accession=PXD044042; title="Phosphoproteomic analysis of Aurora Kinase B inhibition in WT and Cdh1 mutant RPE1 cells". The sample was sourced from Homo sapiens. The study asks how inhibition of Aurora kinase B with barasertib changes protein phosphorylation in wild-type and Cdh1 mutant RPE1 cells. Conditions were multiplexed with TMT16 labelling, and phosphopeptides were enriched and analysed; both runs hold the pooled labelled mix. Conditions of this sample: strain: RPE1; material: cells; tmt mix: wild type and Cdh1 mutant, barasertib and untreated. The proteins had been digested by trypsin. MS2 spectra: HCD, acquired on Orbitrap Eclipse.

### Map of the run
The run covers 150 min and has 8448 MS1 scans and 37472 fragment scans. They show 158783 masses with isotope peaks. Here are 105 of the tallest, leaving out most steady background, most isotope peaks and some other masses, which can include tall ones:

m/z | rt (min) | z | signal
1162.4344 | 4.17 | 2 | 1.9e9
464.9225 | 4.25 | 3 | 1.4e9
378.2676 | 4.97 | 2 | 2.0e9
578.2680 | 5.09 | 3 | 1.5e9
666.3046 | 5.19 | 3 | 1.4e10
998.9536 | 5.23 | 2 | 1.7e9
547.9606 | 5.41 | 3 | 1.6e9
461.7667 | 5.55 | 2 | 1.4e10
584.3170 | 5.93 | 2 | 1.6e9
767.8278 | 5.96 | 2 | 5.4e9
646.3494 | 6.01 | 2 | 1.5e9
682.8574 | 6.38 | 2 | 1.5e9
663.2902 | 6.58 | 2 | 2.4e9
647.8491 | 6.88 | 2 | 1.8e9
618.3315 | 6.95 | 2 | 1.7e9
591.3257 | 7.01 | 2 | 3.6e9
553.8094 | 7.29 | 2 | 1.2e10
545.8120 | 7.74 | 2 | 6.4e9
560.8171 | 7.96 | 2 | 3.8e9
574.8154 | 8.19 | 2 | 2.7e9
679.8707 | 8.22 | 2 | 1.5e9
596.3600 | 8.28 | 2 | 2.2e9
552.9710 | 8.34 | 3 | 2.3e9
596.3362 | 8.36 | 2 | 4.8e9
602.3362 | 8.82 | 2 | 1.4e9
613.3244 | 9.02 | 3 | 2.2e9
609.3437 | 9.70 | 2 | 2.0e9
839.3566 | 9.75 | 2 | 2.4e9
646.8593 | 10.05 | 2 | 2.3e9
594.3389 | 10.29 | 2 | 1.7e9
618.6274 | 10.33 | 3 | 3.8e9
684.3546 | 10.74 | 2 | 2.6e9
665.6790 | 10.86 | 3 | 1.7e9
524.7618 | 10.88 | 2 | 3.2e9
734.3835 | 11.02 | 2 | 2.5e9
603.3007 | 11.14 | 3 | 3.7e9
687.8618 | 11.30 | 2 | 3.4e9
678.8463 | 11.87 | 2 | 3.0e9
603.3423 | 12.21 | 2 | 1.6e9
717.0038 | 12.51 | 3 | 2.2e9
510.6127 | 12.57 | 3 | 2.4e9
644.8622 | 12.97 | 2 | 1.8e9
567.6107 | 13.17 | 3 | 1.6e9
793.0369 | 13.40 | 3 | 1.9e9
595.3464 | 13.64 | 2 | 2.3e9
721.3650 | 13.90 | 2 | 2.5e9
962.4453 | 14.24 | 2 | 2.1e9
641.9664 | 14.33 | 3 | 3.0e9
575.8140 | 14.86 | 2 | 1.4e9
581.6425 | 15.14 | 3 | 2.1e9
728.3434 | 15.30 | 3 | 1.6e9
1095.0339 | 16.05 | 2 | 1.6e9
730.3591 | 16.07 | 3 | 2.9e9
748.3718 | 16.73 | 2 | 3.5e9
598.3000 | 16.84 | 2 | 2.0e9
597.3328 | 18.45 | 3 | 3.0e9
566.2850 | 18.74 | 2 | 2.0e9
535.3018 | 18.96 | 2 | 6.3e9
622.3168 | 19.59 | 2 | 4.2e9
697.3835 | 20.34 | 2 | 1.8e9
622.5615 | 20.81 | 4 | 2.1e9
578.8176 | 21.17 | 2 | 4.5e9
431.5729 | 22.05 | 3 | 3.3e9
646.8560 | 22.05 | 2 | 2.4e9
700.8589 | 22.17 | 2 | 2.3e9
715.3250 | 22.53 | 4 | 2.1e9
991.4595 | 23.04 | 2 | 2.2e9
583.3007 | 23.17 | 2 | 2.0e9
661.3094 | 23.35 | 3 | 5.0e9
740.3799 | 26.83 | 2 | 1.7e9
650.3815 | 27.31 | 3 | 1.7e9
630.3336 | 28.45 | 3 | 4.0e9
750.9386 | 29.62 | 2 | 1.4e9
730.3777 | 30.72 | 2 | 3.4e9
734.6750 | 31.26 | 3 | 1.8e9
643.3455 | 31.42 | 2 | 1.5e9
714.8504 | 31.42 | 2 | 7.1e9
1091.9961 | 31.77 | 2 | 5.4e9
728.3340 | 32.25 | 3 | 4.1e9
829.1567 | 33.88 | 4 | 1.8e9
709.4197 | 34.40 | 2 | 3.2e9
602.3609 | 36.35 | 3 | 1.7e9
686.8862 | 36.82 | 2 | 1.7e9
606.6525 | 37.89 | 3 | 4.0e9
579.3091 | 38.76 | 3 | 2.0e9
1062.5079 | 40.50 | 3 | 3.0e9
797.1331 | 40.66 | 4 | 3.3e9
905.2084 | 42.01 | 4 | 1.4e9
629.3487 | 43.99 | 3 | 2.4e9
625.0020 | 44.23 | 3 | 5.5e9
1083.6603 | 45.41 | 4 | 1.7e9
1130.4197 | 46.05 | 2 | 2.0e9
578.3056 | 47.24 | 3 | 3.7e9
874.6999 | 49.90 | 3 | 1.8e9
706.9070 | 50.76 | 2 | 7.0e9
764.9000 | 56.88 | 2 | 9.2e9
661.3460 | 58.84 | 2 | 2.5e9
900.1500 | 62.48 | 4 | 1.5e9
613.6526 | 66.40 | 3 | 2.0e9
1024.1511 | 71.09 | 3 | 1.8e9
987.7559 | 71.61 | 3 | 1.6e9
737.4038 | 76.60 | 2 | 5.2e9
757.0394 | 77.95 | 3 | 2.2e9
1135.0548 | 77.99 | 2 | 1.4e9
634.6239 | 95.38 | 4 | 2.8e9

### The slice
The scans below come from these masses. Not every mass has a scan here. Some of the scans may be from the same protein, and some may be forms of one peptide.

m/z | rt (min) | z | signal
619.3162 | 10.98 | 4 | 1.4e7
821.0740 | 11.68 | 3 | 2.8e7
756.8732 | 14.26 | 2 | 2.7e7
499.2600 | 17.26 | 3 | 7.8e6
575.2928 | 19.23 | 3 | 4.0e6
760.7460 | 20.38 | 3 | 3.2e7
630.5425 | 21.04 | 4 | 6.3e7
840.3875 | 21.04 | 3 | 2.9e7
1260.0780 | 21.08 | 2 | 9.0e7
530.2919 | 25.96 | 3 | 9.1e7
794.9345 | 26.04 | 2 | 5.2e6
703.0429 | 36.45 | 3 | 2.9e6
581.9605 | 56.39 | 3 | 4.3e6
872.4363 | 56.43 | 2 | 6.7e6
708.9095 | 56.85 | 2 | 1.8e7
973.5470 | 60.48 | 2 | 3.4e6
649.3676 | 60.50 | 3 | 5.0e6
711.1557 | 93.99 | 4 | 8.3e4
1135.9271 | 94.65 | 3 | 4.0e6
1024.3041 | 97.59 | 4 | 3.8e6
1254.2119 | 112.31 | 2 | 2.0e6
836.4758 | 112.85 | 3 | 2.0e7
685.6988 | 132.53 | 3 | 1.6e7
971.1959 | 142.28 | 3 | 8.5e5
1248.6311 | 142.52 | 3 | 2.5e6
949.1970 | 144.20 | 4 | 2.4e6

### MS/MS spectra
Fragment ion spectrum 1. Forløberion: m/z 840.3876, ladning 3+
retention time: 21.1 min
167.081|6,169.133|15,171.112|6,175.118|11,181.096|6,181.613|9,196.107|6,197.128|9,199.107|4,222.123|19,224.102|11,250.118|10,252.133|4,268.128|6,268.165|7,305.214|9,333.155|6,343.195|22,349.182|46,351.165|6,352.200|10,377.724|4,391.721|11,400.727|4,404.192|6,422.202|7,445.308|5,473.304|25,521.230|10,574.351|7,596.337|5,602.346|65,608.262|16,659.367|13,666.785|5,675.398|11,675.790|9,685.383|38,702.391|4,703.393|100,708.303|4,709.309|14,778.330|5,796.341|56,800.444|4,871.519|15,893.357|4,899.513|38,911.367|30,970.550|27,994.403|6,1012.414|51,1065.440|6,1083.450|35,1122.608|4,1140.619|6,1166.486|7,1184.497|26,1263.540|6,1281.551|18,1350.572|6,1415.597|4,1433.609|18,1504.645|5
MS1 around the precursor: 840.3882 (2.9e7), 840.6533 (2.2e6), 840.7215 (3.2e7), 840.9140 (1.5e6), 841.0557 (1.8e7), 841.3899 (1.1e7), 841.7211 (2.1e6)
Leading candidate: (+304.21)-PAETPVATS(+79.97)PTATDSTSGDSSR
Est. probability: 0.95
Identified fragments: 175.118: y1+, 349.182: y3+, 521.230: y5+, 608.262: y6+, 709.309: y7+, 796.341: y8+, 911.367: y9+, 1012.414: y10+, 1083.450: y11+, 1184.497: y12+, 1281.551: y13+, 473.304: b2+, 602.346: b3+, 703.393: b4+, 800.444: b5+, 899.513: b6+, 970.550: b7+, 778.330: y8-H2O+, 893.357: y9-H2O+, 994.403: y10-H2O+, 1065.440: y11-H2O+, 1166.486: y12-H2O+, 1263.540: y13-H2O+, 1350.572: y14-H3PO4+, 675.790: y14-H3PO4++, 685.383: b4-H2O+, 1140.619: b9-H3PO4+, 445.308: a2+, 574.351: a3+, 675.398: a4+, 871.519: a6+, 169.133: PV-CO internal, 171.112: VA internal, 181.096: TP-H2O internal, 197.128: PV internal, 199.107: TP internal, 268.165: PVA internal, 305.214: whole tag

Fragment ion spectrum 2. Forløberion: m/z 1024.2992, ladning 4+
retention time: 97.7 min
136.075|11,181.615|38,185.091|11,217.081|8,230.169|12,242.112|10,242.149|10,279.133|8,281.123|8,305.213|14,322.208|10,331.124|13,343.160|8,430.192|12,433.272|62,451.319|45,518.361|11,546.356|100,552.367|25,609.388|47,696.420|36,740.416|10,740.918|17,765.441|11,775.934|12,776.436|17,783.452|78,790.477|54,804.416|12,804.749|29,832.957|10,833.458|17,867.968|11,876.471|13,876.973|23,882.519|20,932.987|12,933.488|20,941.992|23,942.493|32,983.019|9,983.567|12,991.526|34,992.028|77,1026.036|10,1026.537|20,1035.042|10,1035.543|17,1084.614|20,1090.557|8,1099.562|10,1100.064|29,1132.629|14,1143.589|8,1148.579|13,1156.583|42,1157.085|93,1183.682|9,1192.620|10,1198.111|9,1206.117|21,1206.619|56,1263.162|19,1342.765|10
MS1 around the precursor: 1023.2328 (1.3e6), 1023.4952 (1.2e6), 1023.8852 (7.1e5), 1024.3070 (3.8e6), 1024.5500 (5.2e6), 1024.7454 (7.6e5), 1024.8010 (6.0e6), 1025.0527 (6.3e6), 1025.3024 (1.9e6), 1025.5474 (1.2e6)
Leading candidate: (+304.21)-QIPFPSGTPLHANSMVSENVIQSTAVTTVSSGTK(+304.21)
Est. probability: 0.99
Identified fragments: 451.319: y1+, 552.367: y2+, 609.388: y3+, 696.420: y4+, 783.452: y5+, 882.519: y6+, 983.567: y7+, 1084.614: y8+, 1183.682: y9+, 433.272: b1+, 546.356: b2+, 790.477: b4+, 1132.629: b8+, 1342.765: b10+, 740.416: b11++, 775.934: b12++, 832.957: b13++, 876.471: b14++, 941.992: b15++, 991.526: b16++, 1035.042: b17++, 1099.562: b18++, 1156.583: b19++, 1206.117: b20++, 765.441: y5-H2O+, 932.987: b15-H2O++, 983.019: b16-NH3++, 1026.036: b17-H2O++, 1026.537: b17-NH3++, 1090.557: b18-H2O++, 518.361: a2+, 185.091: PS internal, 217.081: SE internal, 242.112: PSG internal, 242.149: IQ internal, 331.124: SEN internal, 343.160: ENV internal, 430.192: VSEN internal, 305.213: whole tag, 740.918: b11++ isotope, 776.436: b12++ isotope, 833.458: b13++ isotope, 876.973: b14++ isotope, 933.488: b15-H2O++ isotope, 942.493: b15++ isotope, 992.028: b16++ isotope, 1035.543: b17++ isotope, 1157.085: b19++ isotope, 1206.619: b20++ isotope

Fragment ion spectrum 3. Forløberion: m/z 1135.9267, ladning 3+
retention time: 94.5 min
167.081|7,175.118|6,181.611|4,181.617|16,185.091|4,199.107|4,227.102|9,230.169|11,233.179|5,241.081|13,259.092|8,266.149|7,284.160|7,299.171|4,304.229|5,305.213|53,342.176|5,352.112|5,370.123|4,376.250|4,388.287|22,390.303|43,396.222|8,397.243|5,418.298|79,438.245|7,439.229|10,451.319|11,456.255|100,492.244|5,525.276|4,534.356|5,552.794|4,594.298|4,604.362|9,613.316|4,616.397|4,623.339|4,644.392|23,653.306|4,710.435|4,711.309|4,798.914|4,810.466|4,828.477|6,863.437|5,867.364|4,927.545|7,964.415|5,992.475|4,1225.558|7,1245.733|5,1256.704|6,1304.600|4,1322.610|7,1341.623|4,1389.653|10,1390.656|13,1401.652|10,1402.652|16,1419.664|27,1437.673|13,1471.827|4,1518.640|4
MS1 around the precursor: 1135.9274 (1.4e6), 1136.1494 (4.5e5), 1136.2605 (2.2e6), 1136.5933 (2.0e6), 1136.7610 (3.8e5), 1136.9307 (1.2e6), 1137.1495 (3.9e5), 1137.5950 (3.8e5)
Leading candidate: (+304.21)-LPEPSVLSEVTK(+304.21)PPPC(+57.02)LENSS(+79.97)PPSR
Est. probability: 0.90
Identified fragments: 175.118: y1+, 456.255: y4+, 418.298: b1+, 644.392: b3+, 828.477: b5+, 927.545: b6+, 1256.704: b9+, 342.176: y3-NH3+, 438.245: y4-H2O+, 439.229: y4-NH3+, 525.276: y5-H3PO4+, 1225.558: y11-H3PO4+, 1322.610: y12-H3PO4+, 1419.664: y13-H3PO4+, 810.466: b5-H2O+, 390.303: a1+, 616.397: a3+, 167.081: PS-H2O internal, 185.091: PS internal, 199.107: PE-CO internal, 227.102: PE internal, 266.149: PSV-H2O internal, 284.160: PSV internal, 397.243: PSVL internal, 534.356: TK(+304.21) internal, 613.316: PSVLSE internal, 623.339: PEPSVL internal, 711.309: PPC(+57.02)LEN internal, 305.213: whole tag

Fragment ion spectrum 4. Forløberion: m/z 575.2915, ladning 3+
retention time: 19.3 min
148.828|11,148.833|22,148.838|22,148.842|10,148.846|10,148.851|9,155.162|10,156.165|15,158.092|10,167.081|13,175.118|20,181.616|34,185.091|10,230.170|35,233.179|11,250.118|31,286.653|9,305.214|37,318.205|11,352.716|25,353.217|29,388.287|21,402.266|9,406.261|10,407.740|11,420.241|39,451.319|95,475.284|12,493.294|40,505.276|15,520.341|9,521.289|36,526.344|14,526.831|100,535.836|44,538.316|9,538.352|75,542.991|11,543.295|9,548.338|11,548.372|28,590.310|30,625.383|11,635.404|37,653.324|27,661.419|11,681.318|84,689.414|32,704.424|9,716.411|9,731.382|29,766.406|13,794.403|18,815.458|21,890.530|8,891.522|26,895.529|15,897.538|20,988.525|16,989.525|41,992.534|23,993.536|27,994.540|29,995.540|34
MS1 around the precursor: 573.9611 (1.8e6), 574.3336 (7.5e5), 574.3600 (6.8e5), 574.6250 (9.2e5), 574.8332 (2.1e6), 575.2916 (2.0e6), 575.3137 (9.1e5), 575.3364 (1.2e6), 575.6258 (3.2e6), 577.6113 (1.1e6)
Leading candidate: (+304.21)-DTC(+57.02)IQS(+79.97)PSK(+304.21)
Est. probability: 0.99
Identified fragments: 451.319: y1+, 538.352: y2+, 635.404: y3+, 318.205: y3++, 420.241: b1+, 521.289: b2+, 681.318: b3+, 794.403: b4+, 520.341: y2-H2O+, 704.424: y4-H3PO4+, 352.716: y4-H3PO4++, 493.294: a2+, 653.324: a3+, 766.406: a4+, 305.214: whole tag

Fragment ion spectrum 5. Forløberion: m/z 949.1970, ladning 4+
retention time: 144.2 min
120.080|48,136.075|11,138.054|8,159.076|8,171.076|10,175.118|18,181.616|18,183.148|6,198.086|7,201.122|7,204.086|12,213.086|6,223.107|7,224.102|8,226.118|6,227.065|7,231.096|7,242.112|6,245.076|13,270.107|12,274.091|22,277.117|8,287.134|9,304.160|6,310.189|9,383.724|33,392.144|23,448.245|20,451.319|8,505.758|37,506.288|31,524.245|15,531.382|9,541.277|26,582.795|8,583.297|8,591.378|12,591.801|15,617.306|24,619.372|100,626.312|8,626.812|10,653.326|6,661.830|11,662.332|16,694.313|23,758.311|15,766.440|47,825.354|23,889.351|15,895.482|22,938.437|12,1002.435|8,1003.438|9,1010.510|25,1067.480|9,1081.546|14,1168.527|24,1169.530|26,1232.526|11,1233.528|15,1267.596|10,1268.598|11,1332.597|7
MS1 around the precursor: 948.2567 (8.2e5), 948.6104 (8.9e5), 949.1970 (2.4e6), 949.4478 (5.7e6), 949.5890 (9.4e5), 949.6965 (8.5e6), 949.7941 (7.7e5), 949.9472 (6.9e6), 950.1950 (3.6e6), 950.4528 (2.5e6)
Leading candidate: (+304.21)-SNLFEDATSALVTGQSYENMVTEIMSM(+15.99)GYER
Est. probability: 0.90
Identified fragments: 175.118: y1+, 304.160: y2+, 524.245: y4+, 758.311: y6+, 889.351: y7+, 1002.435: y8+, 1232.526: y10+, 506.288: b2+, 619.372: b3+, 766.440: b4+, 895.482: b5+, 1010.510: b6+, 1081.546: b7+, 287.134: y2-NH3+, 694.313: y6-CH4SO+, 825.354: y7-CH4SO+, 938.437: y8-CH4SO+, 1067.480: y9-CH4SO+, 1168.527: y10-CH4SO+, 1267.596: y11-CH4SO+, 591.378: a3+, 392.144: FED internal, 120.080: imm. F, 136.075: imm. Y, 1003.438: y8+ isotope, 1169.530: y10-CH4SO+ isotope, 1233.528: y10+ isotope, 1268.598: y11-CH4SO+ isotope

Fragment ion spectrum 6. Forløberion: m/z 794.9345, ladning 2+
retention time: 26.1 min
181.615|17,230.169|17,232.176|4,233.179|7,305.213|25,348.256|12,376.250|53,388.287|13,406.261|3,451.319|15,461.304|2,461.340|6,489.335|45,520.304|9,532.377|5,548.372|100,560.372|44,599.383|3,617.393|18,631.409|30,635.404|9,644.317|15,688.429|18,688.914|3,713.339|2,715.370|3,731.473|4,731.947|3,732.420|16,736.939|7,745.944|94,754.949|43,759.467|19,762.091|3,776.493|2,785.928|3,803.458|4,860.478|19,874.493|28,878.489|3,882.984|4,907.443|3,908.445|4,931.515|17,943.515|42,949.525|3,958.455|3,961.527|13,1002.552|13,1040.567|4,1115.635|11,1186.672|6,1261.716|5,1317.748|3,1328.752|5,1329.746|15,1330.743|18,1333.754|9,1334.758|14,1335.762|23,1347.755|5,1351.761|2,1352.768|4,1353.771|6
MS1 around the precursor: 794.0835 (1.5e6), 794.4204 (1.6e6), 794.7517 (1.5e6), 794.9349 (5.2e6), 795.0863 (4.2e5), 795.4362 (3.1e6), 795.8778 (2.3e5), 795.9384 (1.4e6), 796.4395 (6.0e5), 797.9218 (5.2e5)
Leading candidate: (+304.21)-ALAAGADS(+79.97)PK(+304.21)
Est. probability: 0.99
Identified fragments: 451.319: y1+, 548.372: y2+, 715.370: y3+, 958.455: y6+, 376.250: b1+, 489.335: b2+, 560.372: b3+, 631.409: b4+, 688.429: b5+, 759.467: b6+, 874.493: b7+, 617.393: y3-H3PO4+, 732.420: y4-H3PO4+, 803.458: y5-H3PO4+, 860.478: y6-H3PO4+, 931.515: y7-H3PO4+, 1002.552: y8-H3PO4+, 1115.635: y9-H3PO4+, 943.515: b8-H3PO4+, 1040.567: b9-H3PO4+, 348.256: a1+, 461.340: a2+, 532.377: a3+, 731.473: a6+, 745.944: p-H3PO4++, 785.928: p-H2O++, 305.213: whole tag

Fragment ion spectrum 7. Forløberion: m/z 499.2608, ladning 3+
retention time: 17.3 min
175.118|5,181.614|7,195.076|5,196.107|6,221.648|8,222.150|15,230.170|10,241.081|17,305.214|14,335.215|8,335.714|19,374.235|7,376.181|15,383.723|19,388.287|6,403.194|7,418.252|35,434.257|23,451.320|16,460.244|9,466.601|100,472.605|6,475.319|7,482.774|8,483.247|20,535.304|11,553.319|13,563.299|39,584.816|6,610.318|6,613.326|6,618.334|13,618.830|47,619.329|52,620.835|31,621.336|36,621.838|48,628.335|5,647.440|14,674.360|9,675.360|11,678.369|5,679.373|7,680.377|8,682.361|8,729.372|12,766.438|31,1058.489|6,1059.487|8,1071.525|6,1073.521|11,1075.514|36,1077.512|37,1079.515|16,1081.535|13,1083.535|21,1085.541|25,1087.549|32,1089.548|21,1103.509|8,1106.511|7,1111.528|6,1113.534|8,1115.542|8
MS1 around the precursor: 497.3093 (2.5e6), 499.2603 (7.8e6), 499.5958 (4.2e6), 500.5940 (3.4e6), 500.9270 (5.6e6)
Leading candidate: (+304.21)-LGTS(+79.97)AEGAHLR
Est. probability: 0.55
Alternative assignments: (+304.21)-LGT(+79.97)SAEGAHLR (prob. 0.35)
Localization is not certain.
Identified fragments for the first candidate: 175.118: y1+, 553.319: y5+, 682.361: y6+, 475.319: b2+, 466.601: p-H3PO4+++, 305.214: whole tag

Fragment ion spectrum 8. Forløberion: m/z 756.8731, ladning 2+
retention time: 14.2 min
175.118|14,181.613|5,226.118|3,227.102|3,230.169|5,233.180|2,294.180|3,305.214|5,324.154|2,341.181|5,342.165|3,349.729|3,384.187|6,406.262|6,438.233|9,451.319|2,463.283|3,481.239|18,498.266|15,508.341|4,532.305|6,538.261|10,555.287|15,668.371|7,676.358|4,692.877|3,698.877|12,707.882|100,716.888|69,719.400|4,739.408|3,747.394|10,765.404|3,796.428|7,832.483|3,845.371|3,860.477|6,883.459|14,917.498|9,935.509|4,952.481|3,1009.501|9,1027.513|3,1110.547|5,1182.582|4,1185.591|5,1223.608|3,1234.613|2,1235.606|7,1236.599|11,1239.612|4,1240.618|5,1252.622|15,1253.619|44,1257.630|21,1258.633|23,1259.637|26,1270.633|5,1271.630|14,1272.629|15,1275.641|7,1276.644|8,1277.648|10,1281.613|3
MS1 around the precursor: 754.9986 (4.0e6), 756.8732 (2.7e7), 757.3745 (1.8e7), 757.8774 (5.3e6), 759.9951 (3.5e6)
Leading candidate: (+304.21)-TGS(+79.97)SGALGPPER
Est. probability: 0.98
Identified fragments: 175.118: y1+, 498.266: y4+, 555.287: y5+, 668.371: y6+, 739.408: y7+, 796.428: y8+, 883.459: y9+, 406.262: b1+, 463.283: b2+, 845.371: b6+, 384.187: y3-NH3+, 481.239: y4-NH3+, 538.261: y5-NH3+, 952.481: y10-H3PO4+, 1009.501: y11-H3PO4+, 532.305: b3-H3PO4+, 676.358: b5-H3PO4+, 747.394: b6-H3PO4+, 860.477: b7-H3PO4+, 917.498: b8-H3PO4+, 707.882: p-H3PO4++, 227.102: PE internal, 324.154: PPE internal, 305.214: whole tag

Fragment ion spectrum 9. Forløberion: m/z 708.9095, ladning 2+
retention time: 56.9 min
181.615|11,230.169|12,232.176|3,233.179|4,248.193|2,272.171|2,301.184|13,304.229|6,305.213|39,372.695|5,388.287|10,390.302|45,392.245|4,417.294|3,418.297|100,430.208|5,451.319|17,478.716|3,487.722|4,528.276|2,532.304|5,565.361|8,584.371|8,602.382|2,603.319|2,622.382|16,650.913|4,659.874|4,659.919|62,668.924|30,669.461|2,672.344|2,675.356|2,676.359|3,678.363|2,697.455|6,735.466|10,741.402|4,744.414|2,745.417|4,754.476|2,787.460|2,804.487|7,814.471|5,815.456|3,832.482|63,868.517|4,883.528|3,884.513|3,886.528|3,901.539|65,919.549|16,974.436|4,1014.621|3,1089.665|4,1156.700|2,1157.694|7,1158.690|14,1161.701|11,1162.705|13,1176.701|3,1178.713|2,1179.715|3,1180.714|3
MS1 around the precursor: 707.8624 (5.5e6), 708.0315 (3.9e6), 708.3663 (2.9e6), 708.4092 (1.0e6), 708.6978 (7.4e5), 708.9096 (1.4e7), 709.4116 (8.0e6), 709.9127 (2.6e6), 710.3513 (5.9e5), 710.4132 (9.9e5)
Leading candidate: (+304.21)-LPS(+79.97)LGNK(+304.21)
Est. probability: 0.99
Identified fragments: 451.319: y1+, 565.361: y2+, 622.382: y3+, 735.466: y4+, 418.297: b1+, 804.487: y5-H3PO4+, 901.539: y6-H3PO4+, 584.371: b3-H3PO4+, 697.455: b4-H3PO4+, 754.476: b5-H3PO4+, 868.517: b6-H3PO4+, 390.302: a1+, 659.919: p-H3PO4++, 305.213: whole tag

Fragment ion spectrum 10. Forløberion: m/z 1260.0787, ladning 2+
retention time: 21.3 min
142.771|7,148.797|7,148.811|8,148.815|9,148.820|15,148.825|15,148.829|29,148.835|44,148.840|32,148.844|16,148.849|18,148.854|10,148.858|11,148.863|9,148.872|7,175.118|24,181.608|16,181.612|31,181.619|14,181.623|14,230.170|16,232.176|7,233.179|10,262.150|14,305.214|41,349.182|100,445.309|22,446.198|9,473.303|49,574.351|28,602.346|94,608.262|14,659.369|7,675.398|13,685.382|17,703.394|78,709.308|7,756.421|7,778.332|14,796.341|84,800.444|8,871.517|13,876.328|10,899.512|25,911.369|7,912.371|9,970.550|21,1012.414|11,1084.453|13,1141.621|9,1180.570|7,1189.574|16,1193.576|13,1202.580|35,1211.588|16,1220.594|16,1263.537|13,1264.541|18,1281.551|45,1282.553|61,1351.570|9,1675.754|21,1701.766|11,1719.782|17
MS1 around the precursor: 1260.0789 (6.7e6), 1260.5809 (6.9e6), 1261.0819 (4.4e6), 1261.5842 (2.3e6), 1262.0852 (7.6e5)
Same neutral mass as scan 1, at another charge and at about the same time. Shared peaks include that scan's y1+, y3+, y6+, y7+, y8+, y9+, y10+ and y13+.
Leading candidate: (+304.21)-PAETPVATS(+79.97)PTATDSTSGDSSR
Est. probability: 0.85
Alternative assignments: (+304.21)-PAETPVAT(+79.97)SPTATDSTSGDSSR (prob. 0.15)
Localization is not certain.
Identified fragments for the first candidate: 175.118: y1+, 262.150: y2+, 349.182: y3+, 608.262: y6+, 709.308: y7+, 796.341: y8+, 911.369: y9+, 1012.414: y10+, 1281.551: y13+, 473.303: b2+, 602.346: b3+, 703.394: b4+, 800.444: b5+, 899.512: b6+, 970.550: b7+, 446.198: y4-H2O+, 778.332: y8-H2O+, 1263.537: y13-H2O+, 685.382: b4-H2O+, 1220.594: b9-H2O+, 445.309: a2+, 574.351: a3+, 675.398: a4+, 871.517: a6+, 305.214: whole tag, 1264.541: y13-H2O+ isotope, 1282.553: y13+ isotope

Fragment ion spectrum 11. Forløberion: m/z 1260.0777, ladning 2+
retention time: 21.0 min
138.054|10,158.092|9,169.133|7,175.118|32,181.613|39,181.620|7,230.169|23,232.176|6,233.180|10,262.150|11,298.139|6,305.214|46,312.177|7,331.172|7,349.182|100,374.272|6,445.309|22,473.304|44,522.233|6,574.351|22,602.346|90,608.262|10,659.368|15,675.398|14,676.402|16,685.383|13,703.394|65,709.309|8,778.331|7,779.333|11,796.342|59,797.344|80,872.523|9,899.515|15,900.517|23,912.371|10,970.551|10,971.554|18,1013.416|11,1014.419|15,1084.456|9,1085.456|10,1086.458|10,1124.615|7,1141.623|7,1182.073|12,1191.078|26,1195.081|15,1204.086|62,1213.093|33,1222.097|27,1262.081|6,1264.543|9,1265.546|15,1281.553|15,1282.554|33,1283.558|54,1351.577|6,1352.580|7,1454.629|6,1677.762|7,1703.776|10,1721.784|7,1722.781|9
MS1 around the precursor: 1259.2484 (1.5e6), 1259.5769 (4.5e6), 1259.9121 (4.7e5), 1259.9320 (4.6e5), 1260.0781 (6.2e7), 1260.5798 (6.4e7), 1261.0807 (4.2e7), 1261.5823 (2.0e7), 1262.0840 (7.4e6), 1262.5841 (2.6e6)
The same neutral mass as scan 1, at another charge and at about the same time. Recurring here: that scan's b6+, b7+, y1+, y3+, y6+, y7+, y8+ and y13+.
Leading candidate: (+304.21)-PAETPVATS(+79.97)PTATDSTSGDSSR
Est. probability: 0.75
Alternative assignments: (+304.21)-PAETPVAT(+79.97)SPTATDSTSGDSSR (prob. 0.25)
Localization is not certain.
Identified fragments for the first candidate: 175.118: y1+, 262.150: y2+, 349.182: y3+, 608.262: y6+, 709.309: y7+, 796.342: y8+, 1281.553: y13+, 473.304: b2+, 602.346: b3+, 703.394: b4+, 899.515: b6+, 970.551: b7+, 158.092: y1-NH3+, 331.172: y3-H2O+, 778.331: y8-H2O+, 685.383: b4-H2O+, 374.272: a1+, 445.309: a2+, 574.351: a3+, 675.398: a4+, 305.214: whole tag

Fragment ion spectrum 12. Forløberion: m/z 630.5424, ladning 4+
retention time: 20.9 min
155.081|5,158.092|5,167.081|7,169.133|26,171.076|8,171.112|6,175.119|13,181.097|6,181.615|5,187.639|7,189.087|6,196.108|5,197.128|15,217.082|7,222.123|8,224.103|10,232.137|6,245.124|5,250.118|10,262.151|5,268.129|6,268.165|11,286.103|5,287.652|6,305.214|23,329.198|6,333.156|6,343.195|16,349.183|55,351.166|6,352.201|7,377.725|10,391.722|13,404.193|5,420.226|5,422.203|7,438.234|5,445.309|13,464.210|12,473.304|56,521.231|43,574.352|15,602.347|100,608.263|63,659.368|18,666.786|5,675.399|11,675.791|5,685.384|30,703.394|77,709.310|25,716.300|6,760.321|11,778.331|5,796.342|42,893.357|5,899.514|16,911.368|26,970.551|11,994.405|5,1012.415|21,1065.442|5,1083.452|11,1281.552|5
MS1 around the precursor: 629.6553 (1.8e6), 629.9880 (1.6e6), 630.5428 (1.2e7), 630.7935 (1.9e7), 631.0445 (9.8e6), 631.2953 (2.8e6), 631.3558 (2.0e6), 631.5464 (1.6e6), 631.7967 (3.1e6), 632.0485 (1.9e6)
The same neutral mass as scan 1, at another charge and at about the same time. The peaks in common include that scan's y5+, y6+, y7+, y8+, y9+, y10+, y11+ and y13+.
Leading candidate: (+304.21)-PAETPVATS(+79.97)PTATDSTSGDSSR
Est. probability: 0.90
Identified fragments: 175.119: y1+, 262.151: y2+, 349.183: y3+, 464.210: y4+, 521.231: y5+, 608.263: y6+, 709.310: y7+, 796.342: y8+, 911.368: y9+, 1012.415: y10+, 1083.452: y11+, 1281.552: y13+, 473.304: b2+, 602.347: b3+, 703.394: b4+, 899.514: b6+, 970.551: b7+, 158.092: y1-NH3+, 245.124: y2-NH3+, 778.331: y8-H2O+, 893.357: y9-H2O+, 994.405: y10-H2O+, 1065.442: y11-H2O+, 675.791: y14-H3PO4++, 685.384: b4-H2O+, 445.309: a2+, 574.352: a3+, 675.399: a4+, 169.133: PV-CO internal, 171.076: ST-H2O internal, 171.112: VA internal, 189.087: ST internal, 197.128: PV internal, 217.082: TD internal, 268.165: PVA internal, 305.214: whole tag

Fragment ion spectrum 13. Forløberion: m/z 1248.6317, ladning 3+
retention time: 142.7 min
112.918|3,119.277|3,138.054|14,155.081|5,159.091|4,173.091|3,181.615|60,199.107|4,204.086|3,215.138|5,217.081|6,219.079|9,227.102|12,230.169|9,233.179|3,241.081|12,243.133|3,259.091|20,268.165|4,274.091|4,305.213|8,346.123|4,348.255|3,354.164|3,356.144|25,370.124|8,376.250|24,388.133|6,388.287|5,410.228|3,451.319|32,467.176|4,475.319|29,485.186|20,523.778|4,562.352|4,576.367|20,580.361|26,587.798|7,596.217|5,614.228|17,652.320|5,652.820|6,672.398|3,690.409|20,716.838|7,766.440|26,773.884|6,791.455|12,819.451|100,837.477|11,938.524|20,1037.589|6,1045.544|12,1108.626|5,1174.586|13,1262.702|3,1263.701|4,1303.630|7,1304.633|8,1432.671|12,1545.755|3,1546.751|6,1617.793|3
Leading candidate: (+304.21)-AVTNEPEEEELATLSEEEIAM(+15.99)AVTAWEK(+304.21)
Est. probability: 0.99
Identified fragments: 451.319: y1+, 580.361: y2+, 766.440: y3+, 837.477: y4+, 938.524: y5+, 1037.589: y6+, 1108.626: y7+, 376.250: b1+, 475.319: b2+, 576.367: b3+, 690.409: b4+, 819.451: b5+, 1045.544: b7+, 1174.586: b8+, 1303.630: b9+, 1432.671: b10+, 1545.755: b11+, 562.352: y2-H2O+, 1262.702: y9-CH4SO+, 672.398: b4-H2O+, 348.255: a1+, 791.455: a5+, 155.081: AT-H2O internal, 173.091: AT internal, 199.107: EP-CO internal, 215.138: TL internal, 217.081: SE internal, 219.079: AM(+15.99) internal, 227.102: EP internal, 241.081: EE-H2O internal, 243.133: EL internal, 259.091: EE internal, 346.123: SEE internal, 356.144: EPE internal, 370.124: EEE-H2O internal, 388.133: EEE internal, 485.186: EPEE internal, 614.228: PEEEE internal, 159.091: imm. W, 305.213: whole tag, 1263.701: y9-CH4SO+ isotope, 1304.633: b9+ isotope, 1546.751: b11+ isotope

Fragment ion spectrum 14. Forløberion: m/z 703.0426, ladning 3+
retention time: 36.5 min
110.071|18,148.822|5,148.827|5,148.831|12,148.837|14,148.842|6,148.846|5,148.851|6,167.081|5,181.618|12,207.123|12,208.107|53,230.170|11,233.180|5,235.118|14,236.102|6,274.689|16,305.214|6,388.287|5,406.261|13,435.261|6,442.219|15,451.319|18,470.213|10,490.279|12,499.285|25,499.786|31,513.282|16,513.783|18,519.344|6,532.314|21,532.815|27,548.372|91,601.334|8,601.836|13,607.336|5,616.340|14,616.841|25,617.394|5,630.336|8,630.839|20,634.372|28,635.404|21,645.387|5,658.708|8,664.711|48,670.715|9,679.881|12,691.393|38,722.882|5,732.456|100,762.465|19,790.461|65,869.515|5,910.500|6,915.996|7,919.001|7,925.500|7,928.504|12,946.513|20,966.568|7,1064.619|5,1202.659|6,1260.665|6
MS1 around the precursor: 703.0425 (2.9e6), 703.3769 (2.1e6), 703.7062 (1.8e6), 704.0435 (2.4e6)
Leading candidate: (+304.21)-TLN(+0.98)GVS(+79.97)SPPHPSPK(+304.21)
Est. probability: 0.90
Identified fragments: 451.319: y1+, 548.372: y2+, 274.689: y2++, 635.404: y3+, 732.456: y4+, 869.515: y5+, 435.261: y5++, 966.568: y6+, 532.314: y7++, 406.261: b1+, 519.344: b2+, 634.372: b3+, 691.393: b4+, 790.461: b5+, 617.394: y3-H2O+, 946.513: b7-H3PO4+, 762.465: a5+, 207.123: PH-CO internal, 235.118: PH internal, 110.071: imm. H, 305.214: whole tag, 532.815: y7++ isotope

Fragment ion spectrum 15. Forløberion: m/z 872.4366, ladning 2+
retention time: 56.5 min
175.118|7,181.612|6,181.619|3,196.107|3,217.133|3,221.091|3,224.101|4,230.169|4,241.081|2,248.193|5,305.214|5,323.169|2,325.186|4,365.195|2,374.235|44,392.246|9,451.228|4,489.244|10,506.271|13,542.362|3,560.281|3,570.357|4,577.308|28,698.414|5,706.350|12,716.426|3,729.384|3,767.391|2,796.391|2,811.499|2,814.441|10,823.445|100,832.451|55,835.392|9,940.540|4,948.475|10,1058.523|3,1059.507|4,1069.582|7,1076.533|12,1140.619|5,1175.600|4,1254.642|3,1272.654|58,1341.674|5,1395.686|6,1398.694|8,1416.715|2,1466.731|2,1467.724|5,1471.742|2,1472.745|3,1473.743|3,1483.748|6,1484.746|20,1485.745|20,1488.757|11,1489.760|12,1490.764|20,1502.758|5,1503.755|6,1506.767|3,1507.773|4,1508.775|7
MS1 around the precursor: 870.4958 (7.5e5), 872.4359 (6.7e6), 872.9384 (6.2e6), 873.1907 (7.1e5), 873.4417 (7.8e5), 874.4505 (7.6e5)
Leading candidate: (+304.21)-S(+79.97)PVQLEEAPFSR
Est. probability: 0.99
Identified fragments: 175.118: y1+, 506.271: y4+, 577.308: y5+, 706.350: y6+, 835.392: y7+, 948.475: y8+, 1076.533: y9+, 1175.600: y10+, 1272.654: y11+, 796.391: b4+, 489.244: y4-NH3+, 560.281: y5-NH3+, 1058.523: y9-H2O+, 1059.507: y9-NH3+, 1254.642: y11-H2O+, 570.357: b3-H3PO4+, 698.414: b4-H3PO4+, 811.499: b5-H3PO4+, 940.540: b6-H3PO4+, 1069.582: b7-H3PO4+, 1140.619: b8-H3PO4+, 823.445: p-H3PO4++, 325.186: PVQ internal, 305.214: whole tag

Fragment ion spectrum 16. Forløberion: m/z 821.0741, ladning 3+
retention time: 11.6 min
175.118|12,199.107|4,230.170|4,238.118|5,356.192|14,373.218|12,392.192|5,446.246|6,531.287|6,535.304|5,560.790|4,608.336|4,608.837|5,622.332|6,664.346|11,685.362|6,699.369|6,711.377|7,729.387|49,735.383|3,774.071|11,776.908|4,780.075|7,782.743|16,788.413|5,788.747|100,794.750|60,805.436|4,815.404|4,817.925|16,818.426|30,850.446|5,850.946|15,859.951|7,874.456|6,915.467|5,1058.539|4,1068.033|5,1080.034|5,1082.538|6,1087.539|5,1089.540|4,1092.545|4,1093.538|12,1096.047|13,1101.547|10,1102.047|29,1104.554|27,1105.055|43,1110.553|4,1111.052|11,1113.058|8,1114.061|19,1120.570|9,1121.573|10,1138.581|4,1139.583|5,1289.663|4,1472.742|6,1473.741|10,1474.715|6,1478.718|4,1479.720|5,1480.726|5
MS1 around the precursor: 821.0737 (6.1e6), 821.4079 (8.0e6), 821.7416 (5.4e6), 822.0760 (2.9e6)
Leading candidate: (+304.21)-TEEARPSPAPGPGT(+79.97)PTGTPTR
Est. probability: 0.99
Identified fragments: 175.118: y1+, 373.218: y3+, 531.287: y5+, 729.387: y7+, 535.304: b2+, 664.346: b3+, 735.383: b4+, 446.246: b5++, 622.332: b9++, 699.369: b11++, 356.192: y3-NH3+, 711.377: y7-H2O+, 1120.570: y12-H3PO4+, 560.790: y12-H3PO4++, 1472.742: y16-H3PO4+, 850.446: y18-H3PO4++, 874.456: b5-NH3+, 1058.539: b7-NH3+, 817.925: b14-H3PO4++, 788.413: p-H3PO4+++, 815.404: p-NH3+++, 818.426: b14-H3PO4++ isotope, 1121.573: y12-H3PO4+ isotope

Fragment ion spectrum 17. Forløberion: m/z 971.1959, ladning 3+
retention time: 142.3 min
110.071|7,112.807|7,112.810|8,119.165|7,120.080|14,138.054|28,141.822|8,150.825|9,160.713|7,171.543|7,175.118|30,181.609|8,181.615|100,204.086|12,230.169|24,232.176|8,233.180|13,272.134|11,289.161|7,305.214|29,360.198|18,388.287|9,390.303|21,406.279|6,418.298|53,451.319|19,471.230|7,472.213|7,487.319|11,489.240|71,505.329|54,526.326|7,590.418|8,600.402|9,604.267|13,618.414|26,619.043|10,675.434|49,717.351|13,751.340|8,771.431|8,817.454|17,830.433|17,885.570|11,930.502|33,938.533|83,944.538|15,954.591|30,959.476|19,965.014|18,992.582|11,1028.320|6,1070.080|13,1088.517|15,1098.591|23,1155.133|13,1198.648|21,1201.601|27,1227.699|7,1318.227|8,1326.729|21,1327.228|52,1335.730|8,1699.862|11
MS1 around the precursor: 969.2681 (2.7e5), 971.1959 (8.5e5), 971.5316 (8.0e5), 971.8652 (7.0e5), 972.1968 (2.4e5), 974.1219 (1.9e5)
Leading candidate: (+304.21)-LSLGPLS(+79.97)PEK(+304.21)LEEILDEANR
Est. probability: 0.99
Identified fragments: 175.118: y1+, 289.161: y2+, 360.198: y3+, 489.240: y4+, 604.267: y5+, 717.351: y6+, 830.433: y7+, 959.476: y8+, 1088.517: y9+, 1201.601: y10+, 817.454: y11++, 930.502: y13++, 418.298: b1+, 505.329: b2+, 618.414: b3+, 675.434: b4+, 885.570: b6+, 272.134: y2-NH3+, 471.230: y4-H2O+, 472.213: y4-NH3+, 965.014: y14-H3PO4++, 1070.080: y16-H3PO4++, 1098.591: y17-H3PO4++, 1155.133: y18-H3PO4++, 1198.648: y19-H3PO4++, 487.319: b2-H2O+, 600.402: b3-H2O+, 954.591: b7-H3PO4+, 992.582: b13-H3PO4++, 1227.699: b17-H3PO4++, 390.303: a1+, 590.418: a3+, 938.533: p-H3PO4+++, 305.214: whole tag

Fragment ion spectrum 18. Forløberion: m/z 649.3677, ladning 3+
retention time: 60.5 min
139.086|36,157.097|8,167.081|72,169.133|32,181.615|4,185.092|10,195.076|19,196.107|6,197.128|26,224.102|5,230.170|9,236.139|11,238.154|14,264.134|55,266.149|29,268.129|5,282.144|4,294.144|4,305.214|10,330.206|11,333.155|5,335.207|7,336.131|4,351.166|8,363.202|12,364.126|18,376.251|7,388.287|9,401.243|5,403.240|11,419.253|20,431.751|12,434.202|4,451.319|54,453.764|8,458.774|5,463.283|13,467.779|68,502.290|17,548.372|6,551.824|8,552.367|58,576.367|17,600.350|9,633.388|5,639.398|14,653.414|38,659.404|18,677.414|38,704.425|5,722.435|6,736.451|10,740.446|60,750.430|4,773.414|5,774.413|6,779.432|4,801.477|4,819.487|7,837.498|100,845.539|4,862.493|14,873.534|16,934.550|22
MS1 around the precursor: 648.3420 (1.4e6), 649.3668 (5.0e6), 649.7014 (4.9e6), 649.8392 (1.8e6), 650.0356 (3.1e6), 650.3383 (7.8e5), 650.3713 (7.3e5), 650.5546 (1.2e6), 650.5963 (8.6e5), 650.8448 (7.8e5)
Leading candidate: (+304.21)-ASITPVLGS(+79.97)PSTK(+304.21)
Est. probability: 0.99
Identified fragments: 451.319: y1+, 552.367: y2+, 639.398: y3+, 736.451: y4+, 376.251: b1+, 463.283: b2+, 576.367: b3+, 677.414: b4+, 873.534: b6+, 403.240: y5-H3PO4++, 862.493: y6-H3PO4+, 431.751: y6-H3PO4++, 659.404: b4-H2O+, 548.372: a3+, 845.539: a6+, 305.214: whole tag

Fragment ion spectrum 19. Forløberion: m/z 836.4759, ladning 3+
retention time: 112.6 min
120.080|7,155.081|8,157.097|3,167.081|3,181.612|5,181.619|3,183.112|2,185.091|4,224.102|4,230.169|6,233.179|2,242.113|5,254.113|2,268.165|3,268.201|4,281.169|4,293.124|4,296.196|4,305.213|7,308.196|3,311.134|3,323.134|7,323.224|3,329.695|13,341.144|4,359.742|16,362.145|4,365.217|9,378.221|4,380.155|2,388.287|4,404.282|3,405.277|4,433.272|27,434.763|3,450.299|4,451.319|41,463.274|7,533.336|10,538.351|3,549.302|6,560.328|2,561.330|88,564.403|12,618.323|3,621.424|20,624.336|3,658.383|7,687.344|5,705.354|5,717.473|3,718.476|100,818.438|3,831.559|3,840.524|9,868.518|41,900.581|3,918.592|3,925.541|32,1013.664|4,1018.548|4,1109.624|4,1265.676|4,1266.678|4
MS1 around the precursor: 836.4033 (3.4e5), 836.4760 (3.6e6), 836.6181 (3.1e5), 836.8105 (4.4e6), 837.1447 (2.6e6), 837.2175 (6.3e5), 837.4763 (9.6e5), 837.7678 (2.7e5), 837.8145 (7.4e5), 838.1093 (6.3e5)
Leading candidate: (+304.21)-QQPPLGPSSS(+79.97)LLSLPGLK(+304.21)
Est. probability: 0.40
Alternative assignments: (+304.21)-QQPPLGPSS(+79.97)SLLSLPGLK(+304.21) (prob. 0.35); (+304.21)-QQPPLGPSSSLLS(+79.97)LPGLK(+304.21) (prob. 0.20)
Localization is not certain.
Identified fragments for the first candidate: 451.319: y1+, 564.403: y2+, 621.424: y3+, 718.476: y4+, 359.742: y4++, 831.559: y5+, 918.592: y6+, 433.272: b1+, 561.330: b2+, 658.383: b3+, 868.518: b5+, 925.541: b6+, 1109.624: b8+, 900.581: y6-H2O+, 1013.664: y7-H2O+, 1265.676: b10-H3PO4+, 405.277: a1+, 533.336: a2+, 840.524: a5+, 155.081: GP internal, 157.097: PS-CO internal, 167.081: PS-H2O internal, 185.091: PS internal, 224.102: GPS-H2O internal, 242.113: GPS internal, 268.165: PLG internal, 308.196: PPL internal, 365.217: PPLG internal, 549.302: PPLGPS internal, 305.213: whole tag, 1266.678: b10-H3PO4+ isotope

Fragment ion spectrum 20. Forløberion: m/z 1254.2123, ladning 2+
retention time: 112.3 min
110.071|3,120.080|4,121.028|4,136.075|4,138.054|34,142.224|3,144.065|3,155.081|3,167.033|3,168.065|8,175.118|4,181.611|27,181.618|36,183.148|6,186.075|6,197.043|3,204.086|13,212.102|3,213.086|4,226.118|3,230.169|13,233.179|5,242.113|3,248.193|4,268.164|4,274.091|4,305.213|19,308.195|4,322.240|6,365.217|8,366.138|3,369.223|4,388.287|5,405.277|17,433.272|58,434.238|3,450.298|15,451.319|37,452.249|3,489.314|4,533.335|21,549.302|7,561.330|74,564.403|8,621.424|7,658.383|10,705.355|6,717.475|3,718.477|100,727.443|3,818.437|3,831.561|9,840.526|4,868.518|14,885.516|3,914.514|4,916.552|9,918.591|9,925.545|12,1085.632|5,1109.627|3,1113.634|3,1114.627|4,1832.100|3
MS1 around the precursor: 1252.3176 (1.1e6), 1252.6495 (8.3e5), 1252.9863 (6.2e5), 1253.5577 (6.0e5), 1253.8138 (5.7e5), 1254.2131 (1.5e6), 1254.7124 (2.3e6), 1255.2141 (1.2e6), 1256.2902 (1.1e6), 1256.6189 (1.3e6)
Leading candidate: (+304.21)-QQPPLGPSSS(+79.97)LLSLPGLK(+304.21)
Est. probability: 0.50
Alternative assignments: (+304.21)-QQPPLGPSS(+79.97)SLLSLPGLK(+304.21) (prob. 0.45)
Localization is not certain.
Identified fragments for the first candidate: 451.319: y1+, 564.403: y2+, 621.424: y3+, 718.477: y4+, 831.561: y5+, 918.591: y6+, 433.272: b1+, 561.330: b2+, 658.383: b3+, 868.518: b5+, 925.545: b6+, 1109.627: b8+, 405.277: a1+, 533.335: a2+, 840.526: a5+, 155.081: GP internal, 226.118: QP internal, 242.113: GPS internal, 268.164: PLG internal, 308.195: PPL internal, 365.217: PPLG internal, 452.249: PLGPS internal, 549.302: PPLGPS internal, 305.213: whole tag

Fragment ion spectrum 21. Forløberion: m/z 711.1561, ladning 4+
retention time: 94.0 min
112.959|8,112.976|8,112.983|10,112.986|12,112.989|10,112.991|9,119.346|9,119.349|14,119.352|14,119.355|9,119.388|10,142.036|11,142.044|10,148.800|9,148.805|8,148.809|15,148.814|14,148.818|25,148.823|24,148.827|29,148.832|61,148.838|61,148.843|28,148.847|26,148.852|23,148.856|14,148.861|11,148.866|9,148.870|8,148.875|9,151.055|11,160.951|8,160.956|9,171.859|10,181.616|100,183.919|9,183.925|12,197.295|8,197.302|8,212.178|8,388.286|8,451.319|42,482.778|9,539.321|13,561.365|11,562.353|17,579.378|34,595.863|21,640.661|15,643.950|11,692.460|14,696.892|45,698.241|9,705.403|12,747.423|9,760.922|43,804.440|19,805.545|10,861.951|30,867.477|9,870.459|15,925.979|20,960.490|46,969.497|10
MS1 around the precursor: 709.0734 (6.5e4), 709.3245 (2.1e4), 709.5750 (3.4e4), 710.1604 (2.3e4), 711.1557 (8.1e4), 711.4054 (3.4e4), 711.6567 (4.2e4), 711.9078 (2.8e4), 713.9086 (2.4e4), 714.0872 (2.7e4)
Leading candidate: (+304.21)-DRFIQLLSDQSDQSVLIQK(+304.21)
Est. probability: 0.99
Identified fragments: 451.319: y1+, 579.378: y2+, 692.460: y3+, 805.545: y4+, 482.778: b5++, 539.321: b6++, 595.863: b7++, 696.892: b9++, 760.922: b10++, 804.440: b11++, 861.951: b12++, 925.979: b13++, 969.497: b14++, 561.365: y2-H2O+, 562.353: y2-NH3+, 705.403: b3-H2O+, 960.490: b14-H2O++

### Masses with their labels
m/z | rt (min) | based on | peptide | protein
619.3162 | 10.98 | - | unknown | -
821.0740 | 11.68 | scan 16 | (+304.21)-TEEARPSPAPGPGT(+79.97)PTGTPTR | TBC1D10B
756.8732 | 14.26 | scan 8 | (+304.21)-TGS(+79.97)SGALGPPER | PPP1R12C
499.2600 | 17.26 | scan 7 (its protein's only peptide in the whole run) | (+304.21)-LGTS(+79.97)AEGAHLR (site uncertain) | RAB3GAP1 (rests on one peptide)
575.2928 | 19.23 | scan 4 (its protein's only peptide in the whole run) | (+304.21)-DTC(+57.02)IQS(+79.97)PSK(+304.21) | CENPC (rests on one peptide)
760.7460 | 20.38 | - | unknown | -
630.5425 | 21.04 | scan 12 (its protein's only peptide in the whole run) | (+304.21)-PAETPVATS(+79.97)PTATDSTSGDSSR | RAD23B (rests on one peptide)
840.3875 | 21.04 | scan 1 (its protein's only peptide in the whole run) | (+304.21)-PAETPVATS(+79.97)PTATDSTSGDSSR | RAD23B (rests on one peptide)
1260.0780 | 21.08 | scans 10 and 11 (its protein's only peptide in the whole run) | (+304.21)-PAETPVATS(+79.97)PTATDSTSGDSSR (site uncertain) | RAD23B (rests on one peptide)
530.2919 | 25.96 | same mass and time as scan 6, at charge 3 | (+304.21)-ALAAGADS(+79.97)PK(+304.21) | TBC1D10B
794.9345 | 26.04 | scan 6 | (+304.21)-ALAAGADS(+79.97)PK(+304.21) | TBC1D10B
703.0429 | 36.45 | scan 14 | (+304.21)-TLN(+0.98)GVS(+79.97)SPPHPSPK(+304.21) | PPP1R12C
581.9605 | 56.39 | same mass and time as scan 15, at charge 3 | (+304.21)-S(+79.97)PVQLEEAPFSR | PPP1R12C
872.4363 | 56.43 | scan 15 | (+304.21)-S(+79.97)PVQLEEAPFSR | PPP1R12C
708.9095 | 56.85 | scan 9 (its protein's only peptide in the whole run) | (+304.21)-LPS(+79.97)LGNK(+304.21) | SLC7A11 (rests on one peptide)
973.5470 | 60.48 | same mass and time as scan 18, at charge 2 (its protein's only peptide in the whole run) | (+304.21)-ASITPVLGS(+79.97)PSTK(+304.21) | FAM13B (rests on one peptide)
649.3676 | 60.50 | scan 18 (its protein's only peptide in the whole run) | (+304.21)-ASITPVLGS(+79.97)PSTK(+304.21) | FAM13B (rests on one peptide)
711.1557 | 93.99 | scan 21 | (+304.21)-DRFIQLLSDQSDQSVLIQK(+304.21) | IPO7
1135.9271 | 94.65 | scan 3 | (+304.21)-LPEPSVLSEVTK(+304.21)PPPC(+57.02)LENSS(+79.97)PPSR | PPP1R12C
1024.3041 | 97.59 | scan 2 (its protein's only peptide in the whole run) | (+304.21)-QIPFPSGTPLHANSMVSENVIQSTAVTTVSSGTK(+304.21) | AIMP1 (rests on one peptide)
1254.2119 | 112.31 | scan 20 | (+304.21)-QQPPLGPSSS(+79.97)LLSLPGLK(+304.21) (site uncertain) | TBC1D10B
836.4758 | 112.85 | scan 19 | (+304.21)-QQPPLGPSSS(+79.97)LLSLPGLK(+304.21) (site uncertain) | TBC1D10B
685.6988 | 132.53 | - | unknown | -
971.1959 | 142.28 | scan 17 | (+304.21)-LSLGPLS(+79.97)PEK(+304.21)LEEILDEANR | PSRC1 (or a close relative)
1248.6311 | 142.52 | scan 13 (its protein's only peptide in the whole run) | (+304.21)-AVTNEPEEEELATLSEEEIAM(+15.99)AVTAWEK(+304.21) | MARS1 (rests on one peptide)
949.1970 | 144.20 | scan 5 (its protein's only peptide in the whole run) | (+304.21)-SNLFEDATSALVTGQSYENMVTEIMSM(+15.99)GYER | RAD23B (rests on one peptide)

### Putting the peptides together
- Scans 1, 5, 10, 11 and 12: 2 peptides of UV excision repair protein RAD23 homolog B (RAD23B, P54727). These scans cover residues 152-204 of its 409 residues.
- Scans 3, 8, 14 and 15: 4 peptides of Protein phosphatase 1 regulatory subunit 12C (PPP1R12C, Q9BZL4). These scans cover residues 393-418, 425-436 and 479-503 of its 782 residues.
- Scans 6, 16, 19 and 20: 3 peptides of TBC1 domain family member 10B (TBC1D10B, Q4KMP7). These scans cover residues 125-155 and 649-666 of its 808 residues.